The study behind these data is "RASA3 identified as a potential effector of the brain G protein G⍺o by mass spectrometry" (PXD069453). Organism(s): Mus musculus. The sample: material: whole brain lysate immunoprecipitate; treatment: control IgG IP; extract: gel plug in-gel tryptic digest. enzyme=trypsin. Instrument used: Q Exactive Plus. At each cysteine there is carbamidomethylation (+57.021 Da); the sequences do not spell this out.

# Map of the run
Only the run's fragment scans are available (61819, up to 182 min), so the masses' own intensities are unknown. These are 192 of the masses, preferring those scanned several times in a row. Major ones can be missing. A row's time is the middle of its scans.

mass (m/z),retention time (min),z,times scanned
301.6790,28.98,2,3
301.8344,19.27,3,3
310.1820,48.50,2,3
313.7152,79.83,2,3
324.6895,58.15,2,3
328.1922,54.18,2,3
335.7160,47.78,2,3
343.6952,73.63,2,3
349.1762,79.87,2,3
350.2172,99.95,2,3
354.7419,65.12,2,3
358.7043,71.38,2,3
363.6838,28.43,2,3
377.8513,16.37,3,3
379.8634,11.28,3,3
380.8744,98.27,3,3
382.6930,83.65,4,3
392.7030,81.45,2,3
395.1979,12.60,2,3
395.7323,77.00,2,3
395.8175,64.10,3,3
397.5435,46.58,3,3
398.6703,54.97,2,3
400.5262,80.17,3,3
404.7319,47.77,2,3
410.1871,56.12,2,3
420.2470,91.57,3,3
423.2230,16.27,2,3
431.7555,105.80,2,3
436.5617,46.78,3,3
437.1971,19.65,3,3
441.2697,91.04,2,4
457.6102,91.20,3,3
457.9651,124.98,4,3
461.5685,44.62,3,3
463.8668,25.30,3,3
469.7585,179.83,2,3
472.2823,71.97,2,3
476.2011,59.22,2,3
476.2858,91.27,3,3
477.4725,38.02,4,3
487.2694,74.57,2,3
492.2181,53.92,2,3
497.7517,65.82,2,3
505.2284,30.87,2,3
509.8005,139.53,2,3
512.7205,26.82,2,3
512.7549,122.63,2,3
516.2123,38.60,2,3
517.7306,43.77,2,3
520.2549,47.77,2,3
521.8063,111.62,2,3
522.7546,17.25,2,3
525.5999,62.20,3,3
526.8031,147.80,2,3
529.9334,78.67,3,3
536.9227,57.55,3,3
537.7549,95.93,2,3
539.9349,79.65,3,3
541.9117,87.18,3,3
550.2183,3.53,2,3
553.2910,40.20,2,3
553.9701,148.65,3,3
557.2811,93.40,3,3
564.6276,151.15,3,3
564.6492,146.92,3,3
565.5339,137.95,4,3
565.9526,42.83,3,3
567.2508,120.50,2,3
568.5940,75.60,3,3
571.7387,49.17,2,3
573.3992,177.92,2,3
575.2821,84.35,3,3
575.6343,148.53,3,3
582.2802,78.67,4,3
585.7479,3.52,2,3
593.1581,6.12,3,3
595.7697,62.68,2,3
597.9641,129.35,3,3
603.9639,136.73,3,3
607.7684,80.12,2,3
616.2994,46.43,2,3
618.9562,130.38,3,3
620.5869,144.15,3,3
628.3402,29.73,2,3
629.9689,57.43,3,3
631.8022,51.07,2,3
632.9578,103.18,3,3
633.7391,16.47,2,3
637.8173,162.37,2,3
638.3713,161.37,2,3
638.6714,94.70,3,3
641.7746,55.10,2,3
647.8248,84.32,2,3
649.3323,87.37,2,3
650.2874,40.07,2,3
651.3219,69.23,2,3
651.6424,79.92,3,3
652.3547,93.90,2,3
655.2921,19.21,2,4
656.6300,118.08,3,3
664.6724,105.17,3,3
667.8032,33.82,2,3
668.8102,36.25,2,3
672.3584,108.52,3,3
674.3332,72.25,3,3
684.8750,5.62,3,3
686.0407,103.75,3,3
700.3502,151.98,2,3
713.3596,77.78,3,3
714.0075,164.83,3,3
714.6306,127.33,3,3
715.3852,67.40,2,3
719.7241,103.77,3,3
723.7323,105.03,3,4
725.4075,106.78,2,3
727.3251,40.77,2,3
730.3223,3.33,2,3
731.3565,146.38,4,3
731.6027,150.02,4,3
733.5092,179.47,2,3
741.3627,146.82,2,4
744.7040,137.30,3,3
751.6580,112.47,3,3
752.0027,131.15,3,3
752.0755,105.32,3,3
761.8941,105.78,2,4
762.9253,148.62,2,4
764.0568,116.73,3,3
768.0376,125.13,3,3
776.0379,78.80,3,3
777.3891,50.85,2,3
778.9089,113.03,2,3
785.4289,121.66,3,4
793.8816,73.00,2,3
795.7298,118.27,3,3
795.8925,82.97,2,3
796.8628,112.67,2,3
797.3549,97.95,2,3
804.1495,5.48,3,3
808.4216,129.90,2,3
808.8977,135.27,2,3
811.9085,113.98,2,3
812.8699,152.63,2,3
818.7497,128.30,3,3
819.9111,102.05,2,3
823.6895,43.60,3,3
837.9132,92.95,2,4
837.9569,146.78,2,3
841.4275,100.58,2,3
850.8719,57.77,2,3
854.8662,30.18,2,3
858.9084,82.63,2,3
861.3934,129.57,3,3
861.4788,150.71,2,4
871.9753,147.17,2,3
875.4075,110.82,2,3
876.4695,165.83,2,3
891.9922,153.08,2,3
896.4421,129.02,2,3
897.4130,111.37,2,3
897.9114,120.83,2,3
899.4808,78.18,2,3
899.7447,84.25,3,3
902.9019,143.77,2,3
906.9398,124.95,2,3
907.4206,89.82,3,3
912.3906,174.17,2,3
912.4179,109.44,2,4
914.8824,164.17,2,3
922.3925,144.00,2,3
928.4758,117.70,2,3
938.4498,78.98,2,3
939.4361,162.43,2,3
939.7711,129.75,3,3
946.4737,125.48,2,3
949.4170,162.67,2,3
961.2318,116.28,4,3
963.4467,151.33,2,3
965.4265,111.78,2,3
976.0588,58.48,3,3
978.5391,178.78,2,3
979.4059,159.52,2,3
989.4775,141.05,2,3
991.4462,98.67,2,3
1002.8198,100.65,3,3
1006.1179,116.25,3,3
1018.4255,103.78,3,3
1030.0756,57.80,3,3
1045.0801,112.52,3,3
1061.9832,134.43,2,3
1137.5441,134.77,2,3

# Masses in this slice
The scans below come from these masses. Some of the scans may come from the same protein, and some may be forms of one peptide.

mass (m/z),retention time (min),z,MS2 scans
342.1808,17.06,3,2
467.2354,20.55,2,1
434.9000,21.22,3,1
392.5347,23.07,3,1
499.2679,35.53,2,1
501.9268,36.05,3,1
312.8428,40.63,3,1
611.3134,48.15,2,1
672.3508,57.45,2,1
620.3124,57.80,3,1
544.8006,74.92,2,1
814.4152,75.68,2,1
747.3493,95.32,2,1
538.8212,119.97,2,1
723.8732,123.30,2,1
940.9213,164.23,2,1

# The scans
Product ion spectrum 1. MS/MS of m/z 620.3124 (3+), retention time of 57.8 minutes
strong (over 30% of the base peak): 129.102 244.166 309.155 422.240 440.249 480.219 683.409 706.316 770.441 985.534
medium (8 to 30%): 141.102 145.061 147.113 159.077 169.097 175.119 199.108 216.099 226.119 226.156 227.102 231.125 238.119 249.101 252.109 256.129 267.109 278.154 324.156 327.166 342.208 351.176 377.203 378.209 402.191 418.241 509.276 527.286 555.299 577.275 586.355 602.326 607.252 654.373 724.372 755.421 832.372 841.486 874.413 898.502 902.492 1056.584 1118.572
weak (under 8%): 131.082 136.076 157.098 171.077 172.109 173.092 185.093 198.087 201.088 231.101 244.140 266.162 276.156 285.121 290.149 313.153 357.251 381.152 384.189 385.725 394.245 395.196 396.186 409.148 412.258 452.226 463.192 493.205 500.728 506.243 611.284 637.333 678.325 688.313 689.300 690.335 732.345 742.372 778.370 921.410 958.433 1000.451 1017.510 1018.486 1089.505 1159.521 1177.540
Explained peaks: y(1)-H2O+ at 129.102, internal-AS-CO at 131.082, internal-PA-CO at 141.102, internal-SG at 145.061, y(1)+ at 147.113, internal-SP-CO at 157.098, internal-AS at 159.077, internal-PA at 169.097, internal-AT at 173.092, internal-SP at 185.093, internal-ASG-H2O at 198.087, internal-EP-CO at 199.108, internal-ASG at 216.099, internal-PGA at 226.119, y(2)-H2O+ at 226.156, internal-EP at 227.102, internal-PAS-H2O at 238.119, y(2)+ at 244.166, internal-HE-H2O at 249.101, internal-NH at 252.109, internal-PAS at 256.129, internal-HE at 267.109, internal-PASG at 313.153, internal-PEP at 324.156, internal-PGAT at 327.166, y(7)++ at 342.208, b(3)+ at 351.176, y(3)+ at 357.251, internal-NHE at 381.152, internal-PASGA at 384.189, y(8)++ at 385.725, internal-PEPA at 395.196, b(7)++ at 402.191, internal-PGATI at 440.249, a(4)+ at 452.226, b(4)-NH3+ at 463.192, b(4)+ at 480.219, internal-HEPE at 493.205, b(10)-H2O++ at 500.728, b(5)+ at 577.275, y(6)+ at 586.355, a(6)+ at 678.325, y(7)+ at 683.409, b(6)-H2O+ at 688.313, b(6)-NH3+ at 689.300, b(6)+ at 706.316, y(8)+ at 770.441, y(9)+ at 841.486, b(8)+ at 874.413, y(10)+ at 898.502, y(11)+ at 985.534, b(10)-H2O+ at 1000.451, y(12)+ at 1056.584, b(11)+ at 1089.505, b(12)-NH3+ at 1159.521
Leading candidate: VNHEPEPASGASPGATIPK (prob. 0.99)
From: Myc box-dependent-interacting protein 1 (Bin1, O08539)
Likely co-fragmented peptide: KHEAFETDFTVHKDR (3+, m/z 620.64): y(1)+ at 175.119, b(2)+ at 266.162, y(2)+ at 290.149, y(3)+ at 418.241, y(4)+ at 555.299, y(5)+ at 654.373, y(6)+ at 755.421, y(7)+ at 902.492, b(8)+ at 958.433, y(8)+ at 1017.510

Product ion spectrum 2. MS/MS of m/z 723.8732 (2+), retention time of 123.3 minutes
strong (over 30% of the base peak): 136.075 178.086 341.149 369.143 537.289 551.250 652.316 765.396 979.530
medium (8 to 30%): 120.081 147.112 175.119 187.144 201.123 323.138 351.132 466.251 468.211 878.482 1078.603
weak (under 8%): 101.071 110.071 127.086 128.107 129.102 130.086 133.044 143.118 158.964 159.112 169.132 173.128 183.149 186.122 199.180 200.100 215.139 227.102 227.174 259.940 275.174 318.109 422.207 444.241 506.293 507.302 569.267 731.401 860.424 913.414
Explained peaks: immonium H at 110.071, immonium Y at 136.075, internal-VT-CO at 173.128, y(1)+ at 175.119, a(1)+ at 178.086, internal-TI-CO at 187.144, internal-II-CO at 199.180, internal-VT at 201.123, internal-TI at 215.139, internal-II at 227.174, a(2)+ at 341.149, b(2)-H2O+ at 351.132, b(2)+ at 369.143, y(4)+ at 466.251, b(3)+ at 468.211, y(5)+ at 537.289, b(4)-H2O+ at 551.250, y(6)+ at 652.316, y(7)+ at 765.396, y(8)+ at 878.482, y(9)+ at 979.530, y(10)+ at 1078.603
Leading candidate: [+42.0106]-YYVTIIDAPGHR (prob. 0.85)
From: Elongation factor 1-alpha 1 (Eef1a1, P10126)

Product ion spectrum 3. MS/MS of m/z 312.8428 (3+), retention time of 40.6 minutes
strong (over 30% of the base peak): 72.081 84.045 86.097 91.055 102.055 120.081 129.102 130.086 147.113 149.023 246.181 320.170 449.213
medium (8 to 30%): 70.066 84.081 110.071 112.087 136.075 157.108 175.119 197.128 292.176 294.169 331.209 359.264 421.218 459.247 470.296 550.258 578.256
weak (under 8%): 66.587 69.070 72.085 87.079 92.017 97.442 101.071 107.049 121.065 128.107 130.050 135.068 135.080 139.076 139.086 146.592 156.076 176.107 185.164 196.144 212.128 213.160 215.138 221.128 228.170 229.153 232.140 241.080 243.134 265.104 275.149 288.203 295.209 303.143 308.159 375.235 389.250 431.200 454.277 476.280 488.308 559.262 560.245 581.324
Explained peaks: immonium V at 72.081, immonium E-H2O at 84.045, immonium K-NH3 at 84.081, immonium L/I at 86.097, immonium E at 102.055, immonium R-NH3 at 112.087, y(1)-H2O+ at 129.102, y(1)-NH3+ at 130.086, immonium Y at 136.075, y(1)+ at 147.113, internal-IV-CO at 185.164, internal-IV at 213.160, internal-EI-CO at 215.138, y(2)-H2O+ at 228.170, y(2)-NH3+ at 229.153, internal-EI at 243.134, y(2)+ at 246.181, a(2)+ at 292.176, b(2)-NH3+ at 303.143, b(2)+ at 320.170, y(3)+ at 359.264, a(3)+ at 421.218, b(3)-H2O+ at 431.200, b(3)+ at 449.213, y(4)-H2O+ at 470.296, y(4)+ at 488.308, a(4)+ at 550.258, b(4)-H2O+ at 560.245, b(4)+ at 578.256
Leading candidate: RYEEIVK (prob. 0.99)
From: Elongation factor 1-alpha 1 (Eef1a1, P10126)

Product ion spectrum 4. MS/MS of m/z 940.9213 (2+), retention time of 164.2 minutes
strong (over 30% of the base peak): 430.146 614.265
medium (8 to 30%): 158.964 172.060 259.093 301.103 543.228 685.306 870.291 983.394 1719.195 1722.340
Explained peaks: b(1)+ at 172.060, internal-EE at 259.093, b(2)+ at 301.103, b(3)+ at 430.146, b(4)+ at 543.228
Leading candidate: [+42.0106]-EEEINYDSQTMNIPR (prob. 0.90)
From: POTE ankyrin domain family member 3B (Potefam3b, Q8C646)

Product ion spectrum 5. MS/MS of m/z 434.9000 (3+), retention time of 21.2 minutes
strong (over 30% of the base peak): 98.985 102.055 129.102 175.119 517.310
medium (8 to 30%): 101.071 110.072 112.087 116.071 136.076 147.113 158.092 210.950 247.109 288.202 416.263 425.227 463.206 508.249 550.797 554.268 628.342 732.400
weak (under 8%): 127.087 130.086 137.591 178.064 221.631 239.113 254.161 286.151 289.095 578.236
Explained peaks: immonium Q at 101.071, immonium E at 102.055, immonium R-NH3 at 112.087, y(1)-NH3+ at 158.092, y(1)+ at 175.119, b(3)++ at 221.631, b(4)++ at 286.151, y(2)+ at 288.202, y(3)+ at 416.263, b(3)-NH3+ at 425.227, b(8)++ at 508.249, y(4)+ at 517.310, b(4)-NH3+ at 554.268, y(5)-NH3+ at 628.342, y(6)+ at 732.400
Leading candidate: RREESQTQIR (prob. 0.99)
From: Liprin-alpha-3 (Ppfia3, P60469)

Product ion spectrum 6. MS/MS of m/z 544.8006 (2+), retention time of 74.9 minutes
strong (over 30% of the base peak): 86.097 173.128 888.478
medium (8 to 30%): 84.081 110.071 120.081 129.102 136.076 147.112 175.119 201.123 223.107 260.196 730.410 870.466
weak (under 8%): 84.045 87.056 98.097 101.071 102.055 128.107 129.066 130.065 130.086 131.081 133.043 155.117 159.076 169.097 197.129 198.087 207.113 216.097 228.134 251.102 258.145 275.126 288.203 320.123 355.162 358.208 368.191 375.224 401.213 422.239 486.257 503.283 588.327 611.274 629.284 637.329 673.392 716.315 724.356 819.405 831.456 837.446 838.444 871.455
Explained peaks: immonium Q-NH3 at 84.045, immonium K-NH3 at 84.081, immonium L/I at 86.097, immonium Q at 101.071, y(1)-H2O+ at 129.102, y(1)-NH3+ at 130.086, internal-GT-CO at 131.081, y(1)+ at 147.112, internal-GT at 159.076, a(2)+ at 173.128, internal-GTG-H2O at 198.087, b(2)+ at 201.123, internal-GTG at 216.097, internal-GGI at 228.134, b(3)+ at 258.145, y(2)+ at 260.196, y(3)+ at 375.224, y(4)-NH3+ at 486.257, y(4)+ at 503.283, y(6)+ at 673.392, y(7)+ at 730.410, y(8)+ at 831.456, y(9)-H2O+ at 870.466, y(9)-NH3+ at 871.455, y(9)+ at 888.478
Leading candidate: SIGTGGIQDLK (prob. 0.99)
From: Exocyst complex component 5 (Exoc5, Q3TPX4)

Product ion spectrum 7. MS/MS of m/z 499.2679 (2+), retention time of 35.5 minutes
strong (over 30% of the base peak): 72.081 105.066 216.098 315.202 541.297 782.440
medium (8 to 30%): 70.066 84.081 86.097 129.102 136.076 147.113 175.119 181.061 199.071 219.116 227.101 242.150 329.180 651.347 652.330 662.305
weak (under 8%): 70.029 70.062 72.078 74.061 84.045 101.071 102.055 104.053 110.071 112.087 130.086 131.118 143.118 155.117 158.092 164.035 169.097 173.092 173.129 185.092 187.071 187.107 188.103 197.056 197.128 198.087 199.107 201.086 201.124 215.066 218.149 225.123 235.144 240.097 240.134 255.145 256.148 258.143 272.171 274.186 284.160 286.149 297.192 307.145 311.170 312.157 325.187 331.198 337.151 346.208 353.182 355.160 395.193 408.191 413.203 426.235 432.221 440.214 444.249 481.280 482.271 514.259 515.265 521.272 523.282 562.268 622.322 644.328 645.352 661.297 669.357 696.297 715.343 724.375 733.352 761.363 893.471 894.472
Explained peaks: immonium P at 70.066, immonium E-H2O at 84.045, immonium K-NH3 at 84.081, immonium L/I at 86.097, immonium Q at 101.071, immonium E at 102.055, y(1)-H2O+ at 129.102, y(1)-NH3+ at 130.086, y(1)+ at 147.113, internal-PA at 169.097, a(2)+ at 188.103, b(2)-H2O+ at 198.087, b(2)-NH3+ at 199.071, internal-PE-CO at 199.107, y(2)-NH3+ at 201.124, b(2)+ at 216.098, y(2)+ at 218.149, internal-PE at 227.101, internal-QL at 242.150, y(3)-H2O+ at 297.192, b(3)-H2O+ at 311.170, b(3)-NH3+ at 312.157, y(3)+ at 315.202, b(3)+ at 329.180, internal-QPE-H2O at 337.151, internal-QPE at 355.160, internal-PEPA at 395.193, y(4)-H2O+ at 426.235, b(4)-NH3+ at 440.214, y(4)+ at 444.249, y(5)-H2O+ at 523.282, y(5)+ at 541.297, y(6)-H2O+ at 651.347, y(6)-NH3+ at 652.330, y(6)+ at 669.357, y(7)+ at 782.440, y(8)-NH3+ at 893.471, y(8)-NH3+ isotope at 894.472
Leading candidate: SQLQPEPAK (prob. 0.99)
From: ERC protein 2 (Erc2, Q6PH08)

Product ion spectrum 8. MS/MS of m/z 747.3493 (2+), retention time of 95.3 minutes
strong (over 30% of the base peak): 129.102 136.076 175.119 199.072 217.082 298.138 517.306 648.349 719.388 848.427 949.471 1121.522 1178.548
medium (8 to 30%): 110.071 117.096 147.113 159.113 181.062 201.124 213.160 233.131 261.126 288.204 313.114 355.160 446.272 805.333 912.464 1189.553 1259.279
Explained peaks: y(1)+ at 175.119, b(2)-H2O+ at 199.072, b(2)+ at 217.082, y(2)+ at 288.204, b(3)-H2O+ at 298.138, b(4)-H2O+ at 355.160, y(4)+ at 446.272, y(5)+ at 517.306, y(6)+ at 648.349, y(7)+ at 719.388, y(8)+ at 848.427, y(9)+ at 949.471, y(11)+ at 1121.522, y(12)+ at 1178.548
Leading candidate: ESVGGDTEAMASALR (prob. 0.99)
From: Mannose-6-phosphate isomerase (Mpi, Q924M7)

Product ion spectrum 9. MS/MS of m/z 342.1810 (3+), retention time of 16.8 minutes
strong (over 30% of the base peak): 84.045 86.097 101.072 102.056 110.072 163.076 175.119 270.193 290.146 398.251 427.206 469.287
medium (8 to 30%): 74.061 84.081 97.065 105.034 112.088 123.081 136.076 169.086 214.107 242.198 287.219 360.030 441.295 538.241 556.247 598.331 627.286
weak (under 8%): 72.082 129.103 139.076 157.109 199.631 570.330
Explained peaks: immonium E-H2O at 84.045, immonium L/I at 86.097, immonium Q at 101.072, immonium E at 102.056, immonium H at 110.072, immonium R-NH3 at 112.088, y(1)-H2O+ at 157.109, y(1)+ at 175.119, b(3)++ at 199.631, y(3)++ at 214.107, a(2)+ at 242.198, b(2)+ at 270.193, y(2)+ at 290.146, b(3)+ at 398.251, y(3)+ at 427.206, a(4)+ at 441.295, b(4)+ at 469.287, y(4)-H2O+ at 538.241, y(4)+ at 556.247, b(5)+ at 598.331, y(5)+ at 627.286
Leading candidate: RLQAEHDR (prob. 0.99)
From: ERC protein 2 (Erc2, Q6PH08)

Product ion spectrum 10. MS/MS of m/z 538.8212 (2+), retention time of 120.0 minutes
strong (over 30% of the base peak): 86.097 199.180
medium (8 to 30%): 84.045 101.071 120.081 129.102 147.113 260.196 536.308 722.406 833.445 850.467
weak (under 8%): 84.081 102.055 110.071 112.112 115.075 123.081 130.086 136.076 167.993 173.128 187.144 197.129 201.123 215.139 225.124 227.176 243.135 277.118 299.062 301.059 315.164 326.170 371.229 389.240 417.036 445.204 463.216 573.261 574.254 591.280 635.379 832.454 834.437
Explained peaks: immonium E-H2O at 84.045, immonium K-NH3 at 84.081, immonium L/I at 86.097, immonium Q at 101.071, immonium E at 102.055, immonium F at 120.081, y(1)-H2O+ at 129.102, y(1)-NH3+ at 130.086, y(1)+ at 147.113, a(2)+ at 199.180, internal-EI-CO at 215.139, internal-EI-H2O at 225.124, b(2)+ at 227.176, internal-EI at 243.135, y(2)+ at 260.196, internal-FE at 277.118, internal-QSV at 315.164, y(3)-H2O+ at 371.229, y(3)+ at 389.240, internal-SVFE at 463.216, y(4)+ at 536.308, y(5)+ at 635.379, y(6)+ at 722.406, y(7)-H2O+ at 832.454, y(7)-NH3+ at 833.445, y(7)+ at 850.467
Leading candidate: LIQSVFEIK (prob. 0.99)
From: Exocyst complex component 5 (Exoc5, Q3TPX4)

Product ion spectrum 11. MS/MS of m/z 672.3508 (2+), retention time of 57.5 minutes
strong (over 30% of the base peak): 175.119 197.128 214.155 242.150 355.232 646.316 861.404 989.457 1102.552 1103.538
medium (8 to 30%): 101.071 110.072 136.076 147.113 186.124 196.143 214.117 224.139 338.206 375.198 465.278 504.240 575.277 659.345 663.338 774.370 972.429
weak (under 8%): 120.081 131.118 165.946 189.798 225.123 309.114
Explained peaks: a(1)+ at 101.071, y(1)+ at 175.119, a(2)+ at 214.155, b(2)-H2O+ at 224.139, b(2)-NH3+ at 225.123, b(2)+ at 242.150, b(3)-NH3+ at 338.206, b(3)+ at 355.232, y(3)+ at 375.198, b(4)-H2O+ at 465.278, y(4)+ at 504.240, y(5)+ at 575.277, y(6)+ at 646.316, precursor-H2O++ at 663.338, y(7)+ at 774.370, y(8)+ at 861.404, y(9)-NH3+ at 972.429, y(9)+ at 989.457, y(10)+ at 1102.552
Leading candidate: QLLQSQAAEAER (prob. 0.99)
From: Adenomatous polyposis coli protein (Apc, Q61315)

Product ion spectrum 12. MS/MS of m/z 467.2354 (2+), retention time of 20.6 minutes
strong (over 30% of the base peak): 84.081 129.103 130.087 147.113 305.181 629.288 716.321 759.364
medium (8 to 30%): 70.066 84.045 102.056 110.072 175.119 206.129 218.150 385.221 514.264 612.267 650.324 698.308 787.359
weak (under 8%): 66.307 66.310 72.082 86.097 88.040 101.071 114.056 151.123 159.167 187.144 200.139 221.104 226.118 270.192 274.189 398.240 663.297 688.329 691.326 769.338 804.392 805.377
Explained peaks: immonium E-H2O at 84.045, immonium K-NH3 at 84.081, immonium L/I at 86.097, immonium D at 88.040, immonium E at 102.056, y(1)-H2O+ at 129.103, y(1)-NH3+ at 130.087, y(1)+ at 147.113, y(2)-H2O+ at 200.139, y(2)+ at 218.150, b(2)+ at 270.192, y(3)+ at 305.181, b(3)+ at 385.221, b(4)+ at 514.264, b(5)-NH3+ at 612.267, b(5)+ at 629.288, a(6)+ at 688.329, b(6)-H2O+ at 698.308, b(6)+ at 716.321, y(7)-H2O+ at 759.364, b(7)-H2O+ at 769.338, b(7)+ at 787.359
Leading candidate: RLDEDSAK (prob. 0.99)
From: Liprin-alpha-3 (Ppfia3, P60469)

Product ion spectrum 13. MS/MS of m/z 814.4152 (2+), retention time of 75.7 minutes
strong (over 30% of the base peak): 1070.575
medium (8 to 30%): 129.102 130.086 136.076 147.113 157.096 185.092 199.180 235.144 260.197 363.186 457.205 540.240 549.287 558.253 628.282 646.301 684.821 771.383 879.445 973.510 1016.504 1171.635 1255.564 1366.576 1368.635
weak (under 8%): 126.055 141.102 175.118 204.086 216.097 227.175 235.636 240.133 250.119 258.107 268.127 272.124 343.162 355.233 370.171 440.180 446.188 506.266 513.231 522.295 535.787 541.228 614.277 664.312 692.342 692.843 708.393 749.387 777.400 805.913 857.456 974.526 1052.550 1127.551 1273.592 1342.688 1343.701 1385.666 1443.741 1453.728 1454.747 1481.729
Explained peaks: y(1)-H2O+ at 129.102, y(1)-NH3+ at 130.086, y(1)+ at 147.113, a(2)+ at 157.096, b(2)+ at 185.092, internal-NT at 216.097, b(3)-H2O+ at 268.127, b(4)+ at 343.162, y(3)+ at 363.186, internal-PTGN at 370.171, b(5)-NH3+ at 440.180, b(5)+ at 457.205, internal-PPVID at 522.295, y(10)++ at 535.787, b(6)-H2O+ at 540.240, b(6)-NH3+ at 541.228, y(5)+ at 549.287, b(6)+ at 558.253, y(6)-H2O+ at 646.301, y(6)+ at 664.312, y(7)+ at 777.400, precursor-NH3++ at 805.913, y(9)+ at 973.510, y(10)-H2O+ at 1052.550, y(10)+ at 1070.575, y(11)+ at 1171.635, y(13)+ at 1342.688, y(13)+ isotope at 1343.701, y(14)+ at 1443.741, a(15)+ at 1453.728, b(15)+ at 1481.729
Leading candidate: SPTGNTPPVIDSVSEK (prob. 0.99)
From: Adenomatous polyposis coli protein (Apc, Q61315)

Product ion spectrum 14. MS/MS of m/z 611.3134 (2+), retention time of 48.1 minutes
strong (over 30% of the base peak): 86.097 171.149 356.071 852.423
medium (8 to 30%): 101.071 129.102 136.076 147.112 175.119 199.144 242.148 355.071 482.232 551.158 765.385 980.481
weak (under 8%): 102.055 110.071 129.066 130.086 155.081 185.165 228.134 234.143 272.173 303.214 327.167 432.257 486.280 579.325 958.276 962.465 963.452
Explained peaks: immonium L/I at 86.097, a(2)+ at 101.071, immonium E at 102.055, b(2)+ at 129.066, y(1)+ at 175.119, b(3)+ at 242.148, y(2)+ at 303.214, y(3)+ at 432.257, y(8)-NH3++ at 482.232, y(4)+ at 579.325, y(6)+ at 765.385, y(7)+ at 852.423, y(8)-H2O+ at 962.465, y(8)-NH3+ at 963.452, y(8)+ at 980.481
Leading candidate: AGIQSGEFEKR (prob. 0.99)
From: Adenomatous polyposis coli protein (Apc, Q61315)

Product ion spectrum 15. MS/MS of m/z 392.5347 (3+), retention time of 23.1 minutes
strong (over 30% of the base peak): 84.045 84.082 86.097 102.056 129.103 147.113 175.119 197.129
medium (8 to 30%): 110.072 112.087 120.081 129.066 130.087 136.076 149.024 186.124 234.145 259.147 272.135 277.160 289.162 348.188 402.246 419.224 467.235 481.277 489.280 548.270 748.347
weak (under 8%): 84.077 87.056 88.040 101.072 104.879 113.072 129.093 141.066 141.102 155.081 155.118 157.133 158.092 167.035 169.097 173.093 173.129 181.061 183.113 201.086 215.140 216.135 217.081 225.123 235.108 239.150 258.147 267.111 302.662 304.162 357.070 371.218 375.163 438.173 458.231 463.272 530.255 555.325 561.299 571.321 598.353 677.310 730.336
Explained peaks: immonium E-H2O at 84.045, immonium K-NH3 at 84.082, immonium L/I at 86.097, immonium N at 87.056, a(1)+ at 102.056, y(1)-H2O+ at 129.103, y(1)-NH3+ at 130.087, y(1)+ at 147.113, a(2)+ at 215.140, y(2)-H2O+ at 216.135, b(2)-H2O+ at 225.123, y(2)+ at 234.145, y(3)+ at 348.188, y(4)+ at 419.224, y(9)-H2O++ at 458.231, y(9)++ at 467.235, b(5)-H2O+ at 481.277, y(5)-H2O+ at 530.255, y(5)+ at 548.270, y(6)+ at 677.310, y(7)-H2O+ at 730.336, y(7)+ at 748.347
Leading candidate: ELGKAEEANSK (prob. 0.99)
From: Liprin-alpha-3 (Ppfia3, P60469)

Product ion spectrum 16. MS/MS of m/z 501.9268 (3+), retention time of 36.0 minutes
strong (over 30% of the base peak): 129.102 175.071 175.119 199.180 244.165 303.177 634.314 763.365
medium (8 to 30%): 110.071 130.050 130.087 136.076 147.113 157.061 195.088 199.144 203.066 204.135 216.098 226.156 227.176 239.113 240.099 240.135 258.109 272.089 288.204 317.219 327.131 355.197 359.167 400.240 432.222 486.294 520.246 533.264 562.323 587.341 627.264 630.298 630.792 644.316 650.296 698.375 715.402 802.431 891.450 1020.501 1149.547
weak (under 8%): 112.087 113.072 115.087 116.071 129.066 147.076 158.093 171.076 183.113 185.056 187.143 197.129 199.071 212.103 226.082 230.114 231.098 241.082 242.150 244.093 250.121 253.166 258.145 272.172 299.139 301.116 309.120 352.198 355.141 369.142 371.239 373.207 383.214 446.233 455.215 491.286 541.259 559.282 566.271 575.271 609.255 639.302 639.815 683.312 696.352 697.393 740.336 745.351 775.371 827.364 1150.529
Explained peaks: immonium R-NH3 at 112.087, y(1)-NH3+ at 158.093, y(1)+ at 175.119, a(2)+ at 199.180, b(2)+ at 227.176, y(2)+ at 303.177, y(3)+ at 432.222, y(7)++ at 446.233, y(4)+ at 533.264, y(9)-H2O++ at 566.271, y(9)++ at 575.271, y(10)-H2O++ at 630.298, y(10)-NH3++ at 630.792, y(5)+ at 634.314, y(10)++ at 639.302, y(6)-H2O+ at 745.351, y(6)+ at 763.365, y(7)+ at 891.450, y(8)+ at 1020.501, y(9)+ at 1149.547
Leading candidate: LIQEEKETTEQR (prob. 0.99)
From: Liprin-alpha-3 (Ppfia3, P60469)

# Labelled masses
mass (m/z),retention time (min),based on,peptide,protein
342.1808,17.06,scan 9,RLQAEHDR,Erc2
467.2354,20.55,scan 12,RLDEDSAK,Ppfia3
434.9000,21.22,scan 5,RREESQTQIR,Ppfia3
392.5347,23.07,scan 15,ELGKAEEANSK,Ppfia3
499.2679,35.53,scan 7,SQLQPEPAK,Erc2
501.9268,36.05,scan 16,LIQEEKETTEQR,Ppfia3
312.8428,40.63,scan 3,RYEEIVK,Eef1a1
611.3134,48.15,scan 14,AGIQSGEFEKR,Apc
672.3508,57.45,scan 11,QLLQSQAAEAER,Apc
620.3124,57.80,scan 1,VNHEPEPASGASPGATIPK,Bin1
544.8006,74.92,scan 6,SIGTGGIQDLK,Exoc5
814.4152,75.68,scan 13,SPTGNTPPVIDSVSEK,Apc
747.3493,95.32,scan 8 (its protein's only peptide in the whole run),ESVGGDTEAMASALR,Mpi (rests on one peptide)
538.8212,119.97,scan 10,LIQSVFEIK,Exoc5
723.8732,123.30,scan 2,[+42.0106]-YYVTIIDAPGHR,Eef1a1
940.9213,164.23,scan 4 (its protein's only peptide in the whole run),[+42.0106]-EEEINYDSQTMNIPR,Potefam3b (rests on one peptide)

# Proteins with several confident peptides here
- Scans 2 and 3: 2 peptides of Elongation factor 1-alpha 1 (Eef1a1, P10126). These scans cover residues 85-96 and 166-172 of its 462 residues.
- Scans 5, 12, 15 and 16: 4 peptides of Liprin-alpha-3 (Ppfia3, P60469). These scans cover residues 276-286, 619-630, 1027-1036 and 1115-1122 of its 1194 residues.
- Scans 6 and 10: 2 peptides of Exocyst complex component 5 (Exoc5, Q3TPX4). These scans cover residues 275-283 and 378-388 of its 708 residues.
- Scans 7 and 9: 2 peptides of ERC protein 2 (Erc2, Q6PH08). These scans cover residues 265-272 and 364-372 of its 957 residues.
- Scans 11, 13 and 14: 3 peptides of Adenomatous polyposis coli protein (Apc, Q61315). These scans cover residues 231-242, 1675-1685 and 2674-2689 of its 2845 residues.